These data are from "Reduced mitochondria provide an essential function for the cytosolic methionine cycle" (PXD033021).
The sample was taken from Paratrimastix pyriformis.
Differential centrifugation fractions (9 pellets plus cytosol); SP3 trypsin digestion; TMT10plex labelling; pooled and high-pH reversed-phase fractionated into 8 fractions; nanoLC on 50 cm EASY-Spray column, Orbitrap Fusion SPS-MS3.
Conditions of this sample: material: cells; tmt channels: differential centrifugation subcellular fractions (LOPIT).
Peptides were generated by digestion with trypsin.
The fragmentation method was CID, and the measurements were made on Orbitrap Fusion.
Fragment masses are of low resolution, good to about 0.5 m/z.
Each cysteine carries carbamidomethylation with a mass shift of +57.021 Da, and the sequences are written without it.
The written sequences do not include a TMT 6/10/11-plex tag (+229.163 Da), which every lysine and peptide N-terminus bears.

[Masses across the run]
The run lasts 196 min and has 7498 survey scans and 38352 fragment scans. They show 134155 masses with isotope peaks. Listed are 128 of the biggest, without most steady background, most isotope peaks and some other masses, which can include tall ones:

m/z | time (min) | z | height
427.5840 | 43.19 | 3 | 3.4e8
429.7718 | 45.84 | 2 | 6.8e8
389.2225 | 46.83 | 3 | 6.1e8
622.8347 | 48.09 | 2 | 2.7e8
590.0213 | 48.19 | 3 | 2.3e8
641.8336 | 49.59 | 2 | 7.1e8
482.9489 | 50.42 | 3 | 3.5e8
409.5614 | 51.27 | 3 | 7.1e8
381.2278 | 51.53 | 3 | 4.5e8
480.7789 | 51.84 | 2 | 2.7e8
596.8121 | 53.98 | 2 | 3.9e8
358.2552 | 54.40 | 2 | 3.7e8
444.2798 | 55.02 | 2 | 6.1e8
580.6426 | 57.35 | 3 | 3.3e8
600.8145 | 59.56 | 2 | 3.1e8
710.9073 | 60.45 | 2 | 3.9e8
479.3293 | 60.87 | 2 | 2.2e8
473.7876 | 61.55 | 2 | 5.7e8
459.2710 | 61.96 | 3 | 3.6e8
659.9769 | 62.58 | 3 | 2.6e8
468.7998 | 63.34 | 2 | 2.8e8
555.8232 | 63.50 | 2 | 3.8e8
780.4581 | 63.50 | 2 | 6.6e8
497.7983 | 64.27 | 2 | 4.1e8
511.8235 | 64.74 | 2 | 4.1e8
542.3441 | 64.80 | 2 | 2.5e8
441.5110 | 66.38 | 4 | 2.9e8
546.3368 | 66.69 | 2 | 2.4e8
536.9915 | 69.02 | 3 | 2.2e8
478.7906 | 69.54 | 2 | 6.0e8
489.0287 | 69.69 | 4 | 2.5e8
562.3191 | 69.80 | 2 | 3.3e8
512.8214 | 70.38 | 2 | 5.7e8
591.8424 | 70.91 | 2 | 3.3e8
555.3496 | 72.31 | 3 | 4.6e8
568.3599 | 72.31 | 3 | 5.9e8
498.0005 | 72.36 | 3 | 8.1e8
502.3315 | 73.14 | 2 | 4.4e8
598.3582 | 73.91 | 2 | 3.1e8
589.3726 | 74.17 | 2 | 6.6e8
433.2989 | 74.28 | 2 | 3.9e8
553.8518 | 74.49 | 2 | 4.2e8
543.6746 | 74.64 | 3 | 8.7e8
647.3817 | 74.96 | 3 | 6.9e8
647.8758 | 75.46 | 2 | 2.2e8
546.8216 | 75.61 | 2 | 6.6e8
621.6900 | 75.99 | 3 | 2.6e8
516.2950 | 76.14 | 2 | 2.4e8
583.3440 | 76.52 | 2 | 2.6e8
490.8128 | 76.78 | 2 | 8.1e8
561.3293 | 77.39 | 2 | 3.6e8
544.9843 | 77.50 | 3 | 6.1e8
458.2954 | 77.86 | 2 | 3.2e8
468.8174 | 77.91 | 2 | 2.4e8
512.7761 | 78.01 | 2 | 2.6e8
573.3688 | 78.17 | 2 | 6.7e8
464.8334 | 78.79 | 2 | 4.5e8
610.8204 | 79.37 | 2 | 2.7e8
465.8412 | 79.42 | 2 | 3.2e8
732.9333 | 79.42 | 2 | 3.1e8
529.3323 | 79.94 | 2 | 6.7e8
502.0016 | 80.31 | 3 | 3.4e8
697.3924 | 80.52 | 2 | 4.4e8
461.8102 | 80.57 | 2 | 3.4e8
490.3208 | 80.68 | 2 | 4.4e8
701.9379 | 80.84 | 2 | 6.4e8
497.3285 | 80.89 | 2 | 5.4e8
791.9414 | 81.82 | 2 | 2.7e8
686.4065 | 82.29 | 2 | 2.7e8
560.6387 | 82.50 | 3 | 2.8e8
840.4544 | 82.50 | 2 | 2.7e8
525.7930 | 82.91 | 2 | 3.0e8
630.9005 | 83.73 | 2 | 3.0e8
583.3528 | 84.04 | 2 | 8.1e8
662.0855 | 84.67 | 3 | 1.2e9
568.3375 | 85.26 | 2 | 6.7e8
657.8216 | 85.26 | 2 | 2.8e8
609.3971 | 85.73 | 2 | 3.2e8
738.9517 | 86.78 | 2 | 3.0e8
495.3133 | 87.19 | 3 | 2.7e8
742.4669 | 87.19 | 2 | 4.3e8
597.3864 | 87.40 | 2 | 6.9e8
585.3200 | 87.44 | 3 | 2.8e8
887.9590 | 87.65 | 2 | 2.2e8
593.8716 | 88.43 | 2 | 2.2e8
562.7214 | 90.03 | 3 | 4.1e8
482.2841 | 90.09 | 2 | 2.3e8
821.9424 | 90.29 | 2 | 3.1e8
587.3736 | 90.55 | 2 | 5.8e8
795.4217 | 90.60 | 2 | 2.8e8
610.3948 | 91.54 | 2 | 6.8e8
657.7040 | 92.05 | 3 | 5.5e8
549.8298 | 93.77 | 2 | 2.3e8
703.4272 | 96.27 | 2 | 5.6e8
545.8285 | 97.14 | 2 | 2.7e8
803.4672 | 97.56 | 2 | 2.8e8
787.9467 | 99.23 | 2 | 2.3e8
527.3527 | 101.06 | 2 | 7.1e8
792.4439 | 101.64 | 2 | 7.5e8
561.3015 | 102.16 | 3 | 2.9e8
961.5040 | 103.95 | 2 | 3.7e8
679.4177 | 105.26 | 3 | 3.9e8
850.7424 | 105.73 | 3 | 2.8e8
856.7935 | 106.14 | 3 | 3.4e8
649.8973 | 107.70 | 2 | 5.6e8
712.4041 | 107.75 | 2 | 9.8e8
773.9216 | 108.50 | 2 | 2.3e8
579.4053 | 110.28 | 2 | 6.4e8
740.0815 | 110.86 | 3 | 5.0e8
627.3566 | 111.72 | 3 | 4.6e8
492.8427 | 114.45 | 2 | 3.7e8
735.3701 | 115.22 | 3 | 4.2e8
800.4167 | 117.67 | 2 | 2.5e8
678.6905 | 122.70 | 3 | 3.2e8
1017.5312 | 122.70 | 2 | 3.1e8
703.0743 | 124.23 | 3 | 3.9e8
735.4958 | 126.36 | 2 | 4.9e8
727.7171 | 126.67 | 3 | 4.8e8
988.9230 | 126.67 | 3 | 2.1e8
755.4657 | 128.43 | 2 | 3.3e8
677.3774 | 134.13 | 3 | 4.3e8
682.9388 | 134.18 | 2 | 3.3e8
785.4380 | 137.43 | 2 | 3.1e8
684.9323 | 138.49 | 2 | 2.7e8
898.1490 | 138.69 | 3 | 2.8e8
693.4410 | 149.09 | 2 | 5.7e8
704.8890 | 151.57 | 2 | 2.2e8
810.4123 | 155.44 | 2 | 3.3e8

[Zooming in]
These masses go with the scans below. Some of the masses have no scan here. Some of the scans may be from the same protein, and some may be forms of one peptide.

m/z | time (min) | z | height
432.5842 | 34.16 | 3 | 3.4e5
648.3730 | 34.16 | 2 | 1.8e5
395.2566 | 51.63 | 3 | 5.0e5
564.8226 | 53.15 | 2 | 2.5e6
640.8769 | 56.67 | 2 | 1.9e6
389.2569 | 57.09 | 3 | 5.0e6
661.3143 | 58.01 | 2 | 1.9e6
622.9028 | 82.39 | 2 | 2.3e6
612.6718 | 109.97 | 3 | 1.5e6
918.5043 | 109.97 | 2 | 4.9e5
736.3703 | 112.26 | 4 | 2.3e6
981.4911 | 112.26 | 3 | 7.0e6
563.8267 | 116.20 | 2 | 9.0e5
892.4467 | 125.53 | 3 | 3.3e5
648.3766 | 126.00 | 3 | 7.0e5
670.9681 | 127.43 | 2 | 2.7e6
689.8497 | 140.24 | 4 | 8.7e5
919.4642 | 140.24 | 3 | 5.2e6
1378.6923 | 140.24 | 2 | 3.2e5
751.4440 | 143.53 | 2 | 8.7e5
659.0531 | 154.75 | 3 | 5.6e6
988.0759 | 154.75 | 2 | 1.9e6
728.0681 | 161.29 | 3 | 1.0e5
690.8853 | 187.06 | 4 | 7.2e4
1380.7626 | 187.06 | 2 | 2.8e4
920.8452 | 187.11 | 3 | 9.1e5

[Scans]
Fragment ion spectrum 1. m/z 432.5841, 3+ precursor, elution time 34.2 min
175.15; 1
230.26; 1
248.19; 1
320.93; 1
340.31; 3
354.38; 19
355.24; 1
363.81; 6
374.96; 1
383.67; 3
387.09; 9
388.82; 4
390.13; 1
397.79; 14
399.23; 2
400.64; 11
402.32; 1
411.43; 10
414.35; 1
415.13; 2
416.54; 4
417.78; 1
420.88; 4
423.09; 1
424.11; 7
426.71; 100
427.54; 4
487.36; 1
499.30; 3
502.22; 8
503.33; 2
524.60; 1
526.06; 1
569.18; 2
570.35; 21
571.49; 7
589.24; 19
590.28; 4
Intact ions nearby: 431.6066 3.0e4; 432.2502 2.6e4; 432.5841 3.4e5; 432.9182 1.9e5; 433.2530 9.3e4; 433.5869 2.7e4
Peak assignments: {"y5": 502.22, "y6": 589.24, "y7++": 363.81, "b3": 499.30, "b4": 570.35, "b5++": 354.38, "b6++": 397.79, "b6-H2O++": 388.82, "precursor-H2O+++": 426.71, "y5 isotope": 503.33, "b4 isotope": 571.49, "y6 isotope": 590.28}
Suggested sequence: VAVAHSAGQAR
Reliability: probable

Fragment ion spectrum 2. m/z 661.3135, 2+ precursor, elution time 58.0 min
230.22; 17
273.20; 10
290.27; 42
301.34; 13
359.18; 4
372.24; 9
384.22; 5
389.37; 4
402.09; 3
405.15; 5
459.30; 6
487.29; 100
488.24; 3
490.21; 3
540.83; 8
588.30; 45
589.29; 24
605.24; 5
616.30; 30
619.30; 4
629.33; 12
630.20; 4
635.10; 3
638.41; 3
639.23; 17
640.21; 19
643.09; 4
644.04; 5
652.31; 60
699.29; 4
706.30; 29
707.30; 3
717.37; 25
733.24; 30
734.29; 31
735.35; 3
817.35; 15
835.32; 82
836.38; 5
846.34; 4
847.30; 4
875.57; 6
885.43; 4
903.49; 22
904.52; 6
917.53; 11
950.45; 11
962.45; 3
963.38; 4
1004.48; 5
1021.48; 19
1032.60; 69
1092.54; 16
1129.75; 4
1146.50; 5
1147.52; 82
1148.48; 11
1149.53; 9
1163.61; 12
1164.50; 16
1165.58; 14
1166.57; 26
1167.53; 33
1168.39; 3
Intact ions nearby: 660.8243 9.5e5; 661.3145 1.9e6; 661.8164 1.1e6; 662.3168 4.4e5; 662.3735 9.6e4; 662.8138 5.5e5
Peak assignments: {"y2": 290.27, "y4": 605.24, "y5": 706.30, "y6": 835.32, "y7": 950.45, "y8": 1021.48, "b1": 301.34, "b2": 372.24, "b3": 487.29, "b4": 616.30, "b5": 717.37, "b6": 903.49, "b7": 1032.60, "b8": 1147.52, "y3-NH3": 402.09, "y6-H2O": 817.35, "b5-H2O": 699.29, "b6-H2O": 885.43, "a1": 273.20, "a3": 459.30, "a6": 875.57, "y4-NH3 or a4": 588.30, "precursor-H2O++": 652.31, "b3 isotope": 488.24, "y5 isotope": 707.30, "y6 isotope": 836.38, "b6 isotope": 904.52, "b8 isotope": 1148.48}
Suggested sequence: AADETWEDR
Reliability: confident

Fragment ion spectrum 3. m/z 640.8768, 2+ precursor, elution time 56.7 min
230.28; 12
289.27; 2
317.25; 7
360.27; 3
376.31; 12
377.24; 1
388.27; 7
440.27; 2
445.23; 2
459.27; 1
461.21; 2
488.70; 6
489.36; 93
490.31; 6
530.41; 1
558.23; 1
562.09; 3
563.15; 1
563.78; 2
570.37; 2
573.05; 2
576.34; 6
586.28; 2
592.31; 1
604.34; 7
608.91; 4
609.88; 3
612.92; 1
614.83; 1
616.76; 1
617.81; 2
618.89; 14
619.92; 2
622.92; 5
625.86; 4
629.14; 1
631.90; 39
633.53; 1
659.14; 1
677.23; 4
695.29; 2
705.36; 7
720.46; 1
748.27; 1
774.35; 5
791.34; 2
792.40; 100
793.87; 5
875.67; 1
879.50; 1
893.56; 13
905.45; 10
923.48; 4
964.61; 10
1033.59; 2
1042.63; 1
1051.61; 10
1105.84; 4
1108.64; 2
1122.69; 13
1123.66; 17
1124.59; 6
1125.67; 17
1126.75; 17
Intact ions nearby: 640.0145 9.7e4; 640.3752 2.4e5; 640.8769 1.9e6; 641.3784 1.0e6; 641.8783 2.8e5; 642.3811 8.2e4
Peak assignments: {"y1": 376.31, "y2": 489.36, "y3": 604.34, "y4": 705.36, "y6": 893.56, "y7": 964.61, "b1": 317.25, "b2": 388.27, "b4": 576.34, "b7": 905.45, "b6-H2O": 774.35, "a1": 289.27, "a2": 360.27, "y5 or b6": 792.40, "precursor-H2O++": 631.90, "y1 isotope": 377.24, "y2 isotope": 490.31}
Suggested sequence: SATSTDLK
Reliability: confident

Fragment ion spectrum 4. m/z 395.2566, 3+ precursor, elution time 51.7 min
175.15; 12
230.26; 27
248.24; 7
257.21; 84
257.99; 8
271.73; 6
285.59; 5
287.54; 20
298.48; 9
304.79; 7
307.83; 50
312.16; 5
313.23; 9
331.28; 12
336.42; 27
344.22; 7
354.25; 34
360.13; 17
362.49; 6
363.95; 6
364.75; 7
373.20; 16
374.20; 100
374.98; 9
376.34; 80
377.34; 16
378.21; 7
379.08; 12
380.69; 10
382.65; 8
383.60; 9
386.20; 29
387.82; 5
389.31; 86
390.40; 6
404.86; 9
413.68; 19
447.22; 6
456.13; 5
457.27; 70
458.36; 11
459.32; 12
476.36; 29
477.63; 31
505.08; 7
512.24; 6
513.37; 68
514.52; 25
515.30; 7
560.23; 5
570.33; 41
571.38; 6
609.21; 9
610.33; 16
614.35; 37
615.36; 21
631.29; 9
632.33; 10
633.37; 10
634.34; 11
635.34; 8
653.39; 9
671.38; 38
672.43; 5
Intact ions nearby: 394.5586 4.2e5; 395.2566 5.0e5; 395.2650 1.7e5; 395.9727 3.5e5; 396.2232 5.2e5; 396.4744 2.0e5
Peak assignments: {"y1": 376.34, "y2": 513.37, "y2++": 257.21, "y3": 570.33, "y5++": 364.75, "b4": 614.35, "b4++": 307.83, "b5": 671.38, "b5++": 336.42, "b6++": 404.86, "b5-H2O": 653.39, "precursor-H2O+++": 389.31, "y1 isotope": 377.34, "y2 isotope": 514.52, "y3 isotope": 571.38, "b5 isotope": 672.43}
Suggested sequence: LIASGHK
Reliability: unlikely

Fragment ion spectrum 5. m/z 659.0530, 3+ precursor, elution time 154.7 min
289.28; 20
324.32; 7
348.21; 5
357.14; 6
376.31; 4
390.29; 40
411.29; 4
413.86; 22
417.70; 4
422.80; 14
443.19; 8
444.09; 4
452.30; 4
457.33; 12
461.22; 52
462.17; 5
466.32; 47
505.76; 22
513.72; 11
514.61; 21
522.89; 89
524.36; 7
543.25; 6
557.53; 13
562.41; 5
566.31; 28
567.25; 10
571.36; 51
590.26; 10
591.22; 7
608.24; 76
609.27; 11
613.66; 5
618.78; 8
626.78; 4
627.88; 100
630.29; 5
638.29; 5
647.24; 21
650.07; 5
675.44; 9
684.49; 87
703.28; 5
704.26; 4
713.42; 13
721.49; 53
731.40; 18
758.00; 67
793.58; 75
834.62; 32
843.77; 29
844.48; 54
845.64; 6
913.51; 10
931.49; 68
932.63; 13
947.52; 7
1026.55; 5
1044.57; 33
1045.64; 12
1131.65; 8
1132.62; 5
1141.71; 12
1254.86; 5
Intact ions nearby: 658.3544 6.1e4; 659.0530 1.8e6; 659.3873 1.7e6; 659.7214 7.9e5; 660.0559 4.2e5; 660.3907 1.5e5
Peak assignments: {"y2": 289.28, "y3": 390.29, "y4": 461.22, "y5": 608.24, "y6": 721.49, "y7": 834.62, "y7++": 417.70, "y8": 947.52, "y9": 1044.57, "y9++": 522.89, "y10": 1131.65, "y10++": 566.31, "b3": 543.25, "b4": 630.29, "b5": 731.40, "b6": 844.48, "b6++": 422.80, "b7": 931.49, "b9": 1141.71, "b9++": 571.36, "b10": 1254.86, "b10++": 627.88, "b11++": 684.49, "b12++": 758.00, "b13++": 793.58, "y4-H2O": 443.19, "y5-H2O": 590.26, "y9-H2O": 1026.55, "y9-H2O++": 513.72, "y10-H2O++": 557.53, "b5-H2O": 713.42, "b7-H2O": 913.51, "b8-H2O++": 505.76, "b9-H2O++": 562.41, "b11-H2O++": 675.44, "b8++ or y9-NH3++": 514.61, "y4 isotope": 462.17, "y5 isotope": 609.27, "b6 isotope": 845.64, "b7 isotope": 932.63, "y9 isotope": 1045.64, "y10 isotope": 1132.62}
Suggested sequence: ALESTLSPIIIFATNR
Reliability: confident

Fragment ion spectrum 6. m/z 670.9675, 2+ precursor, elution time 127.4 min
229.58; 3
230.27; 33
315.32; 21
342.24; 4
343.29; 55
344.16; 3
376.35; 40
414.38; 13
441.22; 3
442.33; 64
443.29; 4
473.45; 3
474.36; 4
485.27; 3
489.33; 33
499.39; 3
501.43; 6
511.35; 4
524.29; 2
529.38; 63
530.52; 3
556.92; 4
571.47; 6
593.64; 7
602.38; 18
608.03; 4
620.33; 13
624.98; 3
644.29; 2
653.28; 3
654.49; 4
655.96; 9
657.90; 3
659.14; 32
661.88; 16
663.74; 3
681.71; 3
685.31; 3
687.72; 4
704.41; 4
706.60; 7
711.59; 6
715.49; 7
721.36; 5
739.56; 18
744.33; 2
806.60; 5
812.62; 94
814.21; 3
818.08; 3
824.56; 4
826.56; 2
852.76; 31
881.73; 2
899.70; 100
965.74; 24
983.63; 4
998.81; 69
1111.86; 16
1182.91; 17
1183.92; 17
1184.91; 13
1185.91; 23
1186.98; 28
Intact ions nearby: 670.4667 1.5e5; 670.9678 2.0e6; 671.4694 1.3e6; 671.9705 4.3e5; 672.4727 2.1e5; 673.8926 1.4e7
Peak assignments: {"y1": 376.35, "y2": 489.33, "y3": 602.38, "y4": 715.49, "y5": 812.62, "y6": 899.70, "y7": 998.81, "b1": 343.29, "b2": 442.33, "b3": 529.38, "b5": 739.56, "b6": 852.76, "b7": 965.74, "y6-H2O": 881.73, "b3-H2O": 511.35, "a1": 315.32, "a2": 414.38, "a3": 501.43, "a5": 711.59, "precursor-H2O++": 661.88, "b2 isotope": 443.29, "b3 isotope": 530.52}
Suggested sequence: LVSPLLLK
Reliability: confident

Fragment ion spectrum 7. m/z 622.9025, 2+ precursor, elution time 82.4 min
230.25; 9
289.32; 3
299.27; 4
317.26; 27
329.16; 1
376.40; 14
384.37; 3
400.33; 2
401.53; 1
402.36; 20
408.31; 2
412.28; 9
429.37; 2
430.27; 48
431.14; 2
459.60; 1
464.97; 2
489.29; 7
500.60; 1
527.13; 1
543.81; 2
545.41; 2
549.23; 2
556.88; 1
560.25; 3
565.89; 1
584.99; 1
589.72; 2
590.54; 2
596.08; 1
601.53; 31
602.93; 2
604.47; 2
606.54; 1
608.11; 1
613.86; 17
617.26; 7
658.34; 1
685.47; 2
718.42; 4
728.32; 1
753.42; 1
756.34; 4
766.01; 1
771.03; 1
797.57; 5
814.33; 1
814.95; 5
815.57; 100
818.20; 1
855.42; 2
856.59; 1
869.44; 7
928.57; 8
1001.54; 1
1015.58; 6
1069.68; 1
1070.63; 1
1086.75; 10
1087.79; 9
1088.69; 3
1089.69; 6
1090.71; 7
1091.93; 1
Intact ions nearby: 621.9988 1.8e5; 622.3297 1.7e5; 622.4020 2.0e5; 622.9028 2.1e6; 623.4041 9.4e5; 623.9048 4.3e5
Peak assignments: {"y1": 376.40, "y2": 489.29, "y3": 560.25, "y4": 617.26, "y5": 718.42, "y6": 815.57, "y7": 928.57, "b1": 317.26, "b2": 430.27, "b6": 756.34, "b7": 869.44, "y6-H2O": 797.57, "b2-H2O": 412.28, "a1": 289.32, "a2": 402.36, "precursor-H2O++": 613.86, "b2 isotope": 431.14}
Suggested sequence: SIPTGALK
Reliability: confident

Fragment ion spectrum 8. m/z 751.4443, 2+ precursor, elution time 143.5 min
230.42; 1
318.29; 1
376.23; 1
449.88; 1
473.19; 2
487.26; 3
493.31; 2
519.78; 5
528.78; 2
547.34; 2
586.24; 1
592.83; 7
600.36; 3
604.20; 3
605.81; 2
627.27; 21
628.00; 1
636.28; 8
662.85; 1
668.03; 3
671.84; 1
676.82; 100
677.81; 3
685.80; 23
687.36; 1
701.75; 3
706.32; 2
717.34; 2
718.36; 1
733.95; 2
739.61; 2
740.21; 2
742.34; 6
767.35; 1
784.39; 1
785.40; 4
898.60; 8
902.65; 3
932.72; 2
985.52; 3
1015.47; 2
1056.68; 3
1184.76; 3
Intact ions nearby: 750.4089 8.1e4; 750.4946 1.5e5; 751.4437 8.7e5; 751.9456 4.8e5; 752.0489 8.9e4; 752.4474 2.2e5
Peak assignments: {"y6": 604.20, "y7": 717.34, "y9": 902.65, "b3": 487.26, "b4": 600.36, "b6": 785.40, "b7": 898.60, "b8": 985.52, "b9": 1056.68, "precursor-H2O++": 742.34, "y7 isotope": 718.36}
Suggested sequence: ASVLGQLSAQSVL
Reliability: probable

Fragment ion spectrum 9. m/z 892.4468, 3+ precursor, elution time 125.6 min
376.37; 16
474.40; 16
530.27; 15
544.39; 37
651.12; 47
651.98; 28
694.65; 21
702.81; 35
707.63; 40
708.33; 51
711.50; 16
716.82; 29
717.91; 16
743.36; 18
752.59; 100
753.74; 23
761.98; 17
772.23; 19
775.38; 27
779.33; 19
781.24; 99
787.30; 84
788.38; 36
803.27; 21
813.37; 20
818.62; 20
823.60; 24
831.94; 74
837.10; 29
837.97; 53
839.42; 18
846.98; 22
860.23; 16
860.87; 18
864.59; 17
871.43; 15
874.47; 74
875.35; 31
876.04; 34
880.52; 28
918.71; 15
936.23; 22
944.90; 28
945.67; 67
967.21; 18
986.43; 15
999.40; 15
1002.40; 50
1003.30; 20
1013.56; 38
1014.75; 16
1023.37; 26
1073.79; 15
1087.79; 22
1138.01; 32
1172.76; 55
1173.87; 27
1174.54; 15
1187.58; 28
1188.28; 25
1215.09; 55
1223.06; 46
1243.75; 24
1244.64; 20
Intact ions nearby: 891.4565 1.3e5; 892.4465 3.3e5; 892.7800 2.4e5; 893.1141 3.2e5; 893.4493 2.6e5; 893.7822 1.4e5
Peak assignments: {"y5": 530.27, "y7": 787.30, "y8": 874.47, "y9": 1002.40, "y11": 1172.76, "y12": 1243.75, "b7++": 544.39, "b10++": 716.82, "b11++": 752.59, "b12++": 781.24, "b15++": 944.90, "b17++": 1073.79, "b18++": 1138.01, "b19++": 1187.58, "b20++": 1223.06, "b11-H2O++": 743.36, "y7 isotope": 788.38, "y8 isotope": 875.35, "y9 isotope": 1003.30, "y11 isotope": 1173.87, "y12 isotope": 1244.64}
Suggested sequence: FCAHGWVMTIAGLQSPCQVAGR
Reliability: confident

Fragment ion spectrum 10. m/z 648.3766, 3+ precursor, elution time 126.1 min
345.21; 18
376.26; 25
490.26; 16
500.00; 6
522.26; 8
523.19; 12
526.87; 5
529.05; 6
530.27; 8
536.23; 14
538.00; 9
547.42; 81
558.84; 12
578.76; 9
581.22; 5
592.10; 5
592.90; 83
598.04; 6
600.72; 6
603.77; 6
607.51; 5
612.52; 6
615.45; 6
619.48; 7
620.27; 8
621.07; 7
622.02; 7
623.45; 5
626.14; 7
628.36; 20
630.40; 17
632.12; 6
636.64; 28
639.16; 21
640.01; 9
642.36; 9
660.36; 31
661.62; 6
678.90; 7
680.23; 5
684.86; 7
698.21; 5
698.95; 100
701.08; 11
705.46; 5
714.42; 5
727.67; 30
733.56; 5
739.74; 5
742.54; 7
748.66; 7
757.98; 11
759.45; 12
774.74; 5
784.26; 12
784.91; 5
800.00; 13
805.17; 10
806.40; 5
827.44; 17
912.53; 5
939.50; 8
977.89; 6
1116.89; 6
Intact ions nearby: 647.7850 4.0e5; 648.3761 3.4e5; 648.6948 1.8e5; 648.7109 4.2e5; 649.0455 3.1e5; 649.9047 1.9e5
Peak assignments: {"y1": 376.26, "y2": 490.26, "y3": 547.42, "y4": 660.36, "y5": 759.45, "y8++": 558.84, "y12++": 800.00, "b1": 345.21, "b5": 827.44, "b7++": 536.23, "b8++": 592.90, "b10++": 698.95, "b11++": 727.67, "b12++": 784.26, "y3-NH3": 530.27}
Suggested sequence: DPHTFPFLVLGNK
Reliability: confident

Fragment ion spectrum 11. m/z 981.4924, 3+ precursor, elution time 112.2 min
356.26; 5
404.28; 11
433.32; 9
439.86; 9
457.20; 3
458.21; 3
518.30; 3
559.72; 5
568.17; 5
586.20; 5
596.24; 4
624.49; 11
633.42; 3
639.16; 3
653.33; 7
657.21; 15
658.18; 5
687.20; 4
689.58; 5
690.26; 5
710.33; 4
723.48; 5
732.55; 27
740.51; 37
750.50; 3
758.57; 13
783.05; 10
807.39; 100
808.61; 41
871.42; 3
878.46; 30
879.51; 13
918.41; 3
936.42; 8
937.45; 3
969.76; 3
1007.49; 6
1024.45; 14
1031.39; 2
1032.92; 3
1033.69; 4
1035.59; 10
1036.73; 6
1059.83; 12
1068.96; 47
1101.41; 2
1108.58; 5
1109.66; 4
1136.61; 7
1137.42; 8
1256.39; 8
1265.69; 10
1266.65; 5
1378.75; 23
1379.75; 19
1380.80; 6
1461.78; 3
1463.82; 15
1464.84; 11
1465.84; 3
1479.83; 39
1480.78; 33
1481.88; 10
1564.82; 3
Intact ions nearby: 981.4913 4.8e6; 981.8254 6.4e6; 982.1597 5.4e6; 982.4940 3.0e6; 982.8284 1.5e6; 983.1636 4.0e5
Peak assignments: {"y2": 433.32, "y4": 653.33, "y5": 710.33, "y7": 878.46, "y7++": 439.86, "y8": 1007.49, "y12": 1463.82, "y12++": 732.55, "y13": 1564.82, "y13++": 783.05, "b4": 750.50, "b6": 936.42, "b7": 1035.59, "b8": 1136.61, "b9": 1265.69, "b10": 1378.75, "b11": 1479.83, "b11++": 740.51, "y12-H2O++": 723.48, "b11-H2O": 1461.78, "y6++ or b5++": 404.28, "b5 or y6": 807.39, "b17-H2O++ or y18-H2O++": 1059.83, "y18++ or b17++": 1068.96, "y7 isotope": 879.51, "b6 isotope": 937.45, "b7 isotope": 1036.73, "b9 isotope": 1266.65, "b10 isotope": 1379.75, "y12 isotope": 1464.84, "b11 isotope": 1480.78}
Suggested sequence: EVYEGEVTELTPEETEAPGGYGK
Reliability: confident

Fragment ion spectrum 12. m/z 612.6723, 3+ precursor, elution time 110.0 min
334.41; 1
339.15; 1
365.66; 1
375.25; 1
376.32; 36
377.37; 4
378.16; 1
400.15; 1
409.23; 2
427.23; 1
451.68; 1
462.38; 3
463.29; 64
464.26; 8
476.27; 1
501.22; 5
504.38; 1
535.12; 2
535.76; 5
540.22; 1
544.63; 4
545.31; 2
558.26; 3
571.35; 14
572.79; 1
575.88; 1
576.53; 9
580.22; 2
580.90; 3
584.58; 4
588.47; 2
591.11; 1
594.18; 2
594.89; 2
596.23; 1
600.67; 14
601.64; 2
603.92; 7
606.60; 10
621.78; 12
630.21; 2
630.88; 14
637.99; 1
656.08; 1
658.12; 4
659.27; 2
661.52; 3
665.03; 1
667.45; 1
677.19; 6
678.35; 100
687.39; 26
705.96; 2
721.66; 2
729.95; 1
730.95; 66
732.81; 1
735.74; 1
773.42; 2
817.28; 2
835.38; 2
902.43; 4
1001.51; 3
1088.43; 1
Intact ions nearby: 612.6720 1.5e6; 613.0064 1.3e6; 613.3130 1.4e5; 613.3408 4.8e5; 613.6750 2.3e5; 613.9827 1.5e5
Peak assignments: {"y1": 376.32, "y2": 463.29, "y3": 576.53, "b3": 545.31, "b6": 902.43, "b7": 1001.51, "b7++": 501.22, "b10++": 630.88, "b11++": 687.39, "b12++": 730.95, "y3-H2O": 558.26, "b8-H2O++": 535.76, "b9-H2O++": 571.35, "b10-H2O++": 621.78, "b11-H2O++": 678.35, "precursor-H2O+++": 606.60, "y1 isotope": 377.37, "y2 isotope": 464.26}
Suggested sequence: DAELDEVSATLSK
Reliability: confident

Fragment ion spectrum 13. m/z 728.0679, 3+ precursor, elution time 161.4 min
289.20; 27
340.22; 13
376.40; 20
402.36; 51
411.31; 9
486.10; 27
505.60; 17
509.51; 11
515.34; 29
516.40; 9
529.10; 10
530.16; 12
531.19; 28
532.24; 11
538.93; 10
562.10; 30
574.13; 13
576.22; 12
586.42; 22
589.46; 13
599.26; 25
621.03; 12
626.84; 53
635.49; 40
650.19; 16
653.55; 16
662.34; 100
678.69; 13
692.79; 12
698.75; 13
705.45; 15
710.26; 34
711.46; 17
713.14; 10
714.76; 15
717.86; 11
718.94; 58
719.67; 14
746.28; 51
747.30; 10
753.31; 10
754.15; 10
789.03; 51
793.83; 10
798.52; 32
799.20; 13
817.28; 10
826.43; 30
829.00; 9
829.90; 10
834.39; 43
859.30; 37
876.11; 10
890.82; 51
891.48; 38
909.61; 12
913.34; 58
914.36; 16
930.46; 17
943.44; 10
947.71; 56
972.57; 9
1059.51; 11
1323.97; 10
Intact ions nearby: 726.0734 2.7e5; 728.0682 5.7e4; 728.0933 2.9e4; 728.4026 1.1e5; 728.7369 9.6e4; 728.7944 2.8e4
Peak assignments: {"y2": 289.20, "y3": 402.36, "y4": 515.34, "y5": 586.42, "y6": 746.28, "y7": 859.30, "y8": 930.46, "y9": 1059.51, "y9++": 530.16, "y11++": 635.49, "y12++": 692.79, "b3": 486.10, "b4": 599.26, "b6": 798.52, "b7": 913.34, "b9++": 562.10, "b10++": 626.84, "b11++": 662.34, "b12++": 718.94, "b13++": 799.20, "b14++": 834.39, "b15++": 890.82, "b16++": 947.71, "b11-H2O++": 653.55, "y4 isotope": 516.40, "y6 isotope": 747.30, "b7 isotope": 914.36}
Suggested sequence: NAALQADPLEAICAIINR
Reliability: confident

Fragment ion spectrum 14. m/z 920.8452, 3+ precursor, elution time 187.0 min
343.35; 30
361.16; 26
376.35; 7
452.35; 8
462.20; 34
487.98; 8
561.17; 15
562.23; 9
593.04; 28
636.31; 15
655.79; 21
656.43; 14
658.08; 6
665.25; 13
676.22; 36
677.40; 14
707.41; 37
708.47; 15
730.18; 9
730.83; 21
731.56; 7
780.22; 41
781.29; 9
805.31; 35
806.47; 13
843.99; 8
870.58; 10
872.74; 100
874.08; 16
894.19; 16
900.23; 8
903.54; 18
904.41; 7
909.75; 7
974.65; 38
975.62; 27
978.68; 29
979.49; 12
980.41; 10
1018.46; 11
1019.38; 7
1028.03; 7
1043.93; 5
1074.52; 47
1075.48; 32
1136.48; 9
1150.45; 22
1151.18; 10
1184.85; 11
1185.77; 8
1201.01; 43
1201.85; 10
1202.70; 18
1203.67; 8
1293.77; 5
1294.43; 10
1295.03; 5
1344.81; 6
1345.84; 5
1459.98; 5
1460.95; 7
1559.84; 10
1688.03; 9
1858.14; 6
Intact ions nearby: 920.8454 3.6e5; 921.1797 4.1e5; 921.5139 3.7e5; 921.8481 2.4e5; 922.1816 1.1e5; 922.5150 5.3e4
Peak assignments: {"y3": 361.16, "y4": 462.20, "y5": 561.17, "y6": 676.22, "y7": 805.31, "y10": 1074.52, "y11": 1202.70, "y17++": 894.19, "y20++": 1028.03, "b1": 343.35, "b4": 636.31, "b5": 707.41, "b7": 903.54, "b7++": 452.35, "b8": 974.65, "b8++": 487.98, "b10": 1184.85, "b12++": 665.25, "b13": 1459.98, "b13++": 730.83, "b14++": 780.22, "b15++": 843.99, "b16++": 872.74, "b18++": 978.68, "b21++": 1150.45, "b22++": 1201.01, "b24++": 1293.77, "y20-H2O++": 1018.46, "b12-H2O++": 655.79, "y6 isotope": 677.40, "b5 isotope": 708.47, "y7 isotope": 806.47, "b7 isotope": 904.41, "b8 isotope": 975.62, "y10 isotope": 1075.48, "b10 isotope": 1185.77, "y11 isotope": 1203.67}
Suggested sequence: LPPVAPVAPISGMVQGVIEDVTGER
Reliability: confident

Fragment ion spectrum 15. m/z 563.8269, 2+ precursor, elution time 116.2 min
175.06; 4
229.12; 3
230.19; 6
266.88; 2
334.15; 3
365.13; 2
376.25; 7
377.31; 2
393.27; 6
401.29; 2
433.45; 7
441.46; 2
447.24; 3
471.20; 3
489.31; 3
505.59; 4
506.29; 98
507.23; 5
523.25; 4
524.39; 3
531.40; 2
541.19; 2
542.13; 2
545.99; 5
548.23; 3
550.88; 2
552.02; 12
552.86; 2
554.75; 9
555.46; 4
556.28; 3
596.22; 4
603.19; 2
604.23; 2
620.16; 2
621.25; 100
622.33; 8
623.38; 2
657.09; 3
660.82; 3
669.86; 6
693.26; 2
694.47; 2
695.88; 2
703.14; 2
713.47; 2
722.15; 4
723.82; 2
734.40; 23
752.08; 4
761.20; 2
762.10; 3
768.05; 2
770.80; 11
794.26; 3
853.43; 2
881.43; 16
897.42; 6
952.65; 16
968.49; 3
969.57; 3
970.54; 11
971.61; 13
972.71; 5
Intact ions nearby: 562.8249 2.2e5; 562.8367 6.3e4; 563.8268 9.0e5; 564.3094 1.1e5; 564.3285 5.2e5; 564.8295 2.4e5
Peak assignments: {"y1": 175.06, "b5": 881.43, "b6": 952.65, "y2-NH3": 229.12, "y3-NH3": 376.25, "y4 or b2": 506.29, "y5 or b3": 621.25, "y6 or b4": 734.40, "precursor-H2O++": 554.75, "y3-NH3 isotope": 377.31}
Suggested sequence: YLDIFAR
Reliability: confident

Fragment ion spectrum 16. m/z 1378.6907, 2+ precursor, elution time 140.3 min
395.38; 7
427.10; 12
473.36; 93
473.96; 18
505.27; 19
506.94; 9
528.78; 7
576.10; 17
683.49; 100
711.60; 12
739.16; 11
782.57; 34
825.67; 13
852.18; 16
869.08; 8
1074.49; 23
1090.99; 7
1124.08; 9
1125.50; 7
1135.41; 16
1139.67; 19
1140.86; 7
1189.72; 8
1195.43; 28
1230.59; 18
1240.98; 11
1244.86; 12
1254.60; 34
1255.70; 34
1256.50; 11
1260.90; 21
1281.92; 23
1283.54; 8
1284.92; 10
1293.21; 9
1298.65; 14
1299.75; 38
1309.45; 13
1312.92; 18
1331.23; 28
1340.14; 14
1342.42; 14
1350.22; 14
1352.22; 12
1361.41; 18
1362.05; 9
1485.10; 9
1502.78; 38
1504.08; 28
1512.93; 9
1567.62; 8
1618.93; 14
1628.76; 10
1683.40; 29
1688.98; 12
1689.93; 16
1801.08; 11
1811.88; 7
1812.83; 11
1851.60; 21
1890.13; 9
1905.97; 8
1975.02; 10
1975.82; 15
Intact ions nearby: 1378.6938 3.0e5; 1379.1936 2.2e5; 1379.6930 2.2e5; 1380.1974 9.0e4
Peak assignments: {"y2": 473.36, "y4": 683.49, "y5": 782.57, "y7": 1074.49, "y8": 1189.72, "y9": 1260.90, "y11": 1502.78, "y13": 1688.98, "y17++": 1090.99, "b2": 505.27, "b3": 576.10, "b4": 739.16, "b8": 1139.67, "b9": 1254.60, "b12": 1567.62, "b14": 1811.88, "b15": 1975.02, "b8 isotope": 1140.86}
Suggested sequence: CDAYLSEADLEADEYVPLPK
Reliability: confident

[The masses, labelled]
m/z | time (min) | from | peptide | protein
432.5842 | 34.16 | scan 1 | VAVAHSAGQAR | NADPH--hemoprotein reductase (A0ABQ8USJ2)
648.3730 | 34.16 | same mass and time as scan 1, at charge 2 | VAVAHSAGQAR | NADPH--hemoprotein reductase (A0ABQ8USJ2)
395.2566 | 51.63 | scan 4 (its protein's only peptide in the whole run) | LIASGHK (only a guess) | Uncharacterized protein (A0ABQ8UJS7), if the peptide is right (rests on one peptide)
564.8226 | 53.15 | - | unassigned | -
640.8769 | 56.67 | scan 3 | SATSTDLK | PAS domain S-box protein (A0ABQ8UHE1)
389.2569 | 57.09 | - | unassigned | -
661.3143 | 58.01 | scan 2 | AADETWEDR | RNA-binding protein 42 (A0ABQ8UV97)
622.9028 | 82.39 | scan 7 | SIPTGALK | Vacuolar-sorting protein 54 (A0ABQ8URH0)
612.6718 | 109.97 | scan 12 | DAELDEVSATLSK | Vacuolar-sorting protein 54 (A0ABQ8URH0)
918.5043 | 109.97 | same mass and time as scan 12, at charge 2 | DAELDEVSATLSK | Vacuolar-sorting protein 54 (A0ABQ8URH0)
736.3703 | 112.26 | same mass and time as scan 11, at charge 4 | EVYEGEVTELTPEETEAPGGYGK | DNA helicase (A0ABQ8UX00)
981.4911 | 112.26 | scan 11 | EVYEGEVTELTPEETEAPGGYGK | DNA helicase (A0ABQ8UX00)
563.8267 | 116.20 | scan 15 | YLDIFAR | NADPH--hemoprotein reductase (A0ABQ8USJ2)
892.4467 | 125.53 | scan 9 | FCAHGWVMTIAGLQSPCQVAGR | EGF-like domain-containing protein (A0ABQ8UNW8)
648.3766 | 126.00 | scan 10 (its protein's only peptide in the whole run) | DPHTFPFLVLGNK | Rab7/RabGfamily small GTPase (A0ABQ8U9P7) (rests on one peptide)
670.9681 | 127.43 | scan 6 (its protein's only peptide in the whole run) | LVSPLLLK | E3 ubiquitin-protein ligase CHFR (A0ABQ8UN56) (rests on one peptide)
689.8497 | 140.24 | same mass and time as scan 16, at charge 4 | CDAYLSEADLEADEYVPLPK | DNA helicase (A0ABQ8UX00)
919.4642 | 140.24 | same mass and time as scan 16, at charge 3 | CDAYLSEADLEADEYVPLPK | DNA helicase (A0ABQ8UX00)
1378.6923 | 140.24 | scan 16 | CDAYLSEADLEADEYVPLPK | DNA helicase (A0ABQ8UX00)
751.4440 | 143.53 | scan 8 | ASVLGQLSAQSVL | EGF-like domain-containing protein (A0ABQ8UNW8)
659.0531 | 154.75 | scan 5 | ALESTLSPIIIFATNR | DNA helicase (A0ABQ8UX00)
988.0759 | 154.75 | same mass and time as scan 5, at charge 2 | ALESTLSPIIIFATNR | DNA helicase (A0ABQ8UX00)
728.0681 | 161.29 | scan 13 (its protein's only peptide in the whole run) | NAALQADPLEAICAIINR | Serine/threonine-protein phosphatase (A0ABQ8UJU7) (rests on one peptide)
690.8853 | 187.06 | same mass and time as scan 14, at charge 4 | LPPVAPVAPISGMVQGVIEDVTGER | PAS domain S-box protein (A0ABQ8UHE1)
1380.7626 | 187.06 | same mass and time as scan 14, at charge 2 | LPPVAPVAPISGMVQGVIEDVTGER | PAS domain S-box protein (A0ABQ8UHE1)
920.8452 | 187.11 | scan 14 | LPPVAPVAPISGMVQGVIEDVTGER | PAS domain S-box protein (A0ABQ8UHE1)

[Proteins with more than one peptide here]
- Scans 1 and 15: 2 peptides of NADPH--hemoprotein reductase (PAPYR_1278, A0ABQ8USJ2). These scans cover residues 481-491 and 863-869 of its 1163 residues.
- Scans 3 and 14: 2 peptides of PAS domain S-box protein (PAPYR_6182, A0ABQ8UHE1). These scans cover residues 867-891 and 1089-1096 of its 1732 residues.
- Scans 5, 11 and 16: 3 peptides of DNA helicase (PAPYR_892, A0ABQ8UX00). These scans cover residues 1385-1407, 1461-1480 and 1592-1607 of its 1728 residues.
- Scans 7 and 12: 2 peptides of Vacuolar-sorting protein 54 (PAPYR_1858, A0ABQ8URH0). These scans cover residues 1239-1251 and 1524-1531 of its 2316 residues.
- Scans 8 and 9: 2 peptides of EGF-like domain-containing protein (PAPYR_5007, A0ABQ8UNW8). These scans cover residues 362-383 and 447-459 of its 684 residues.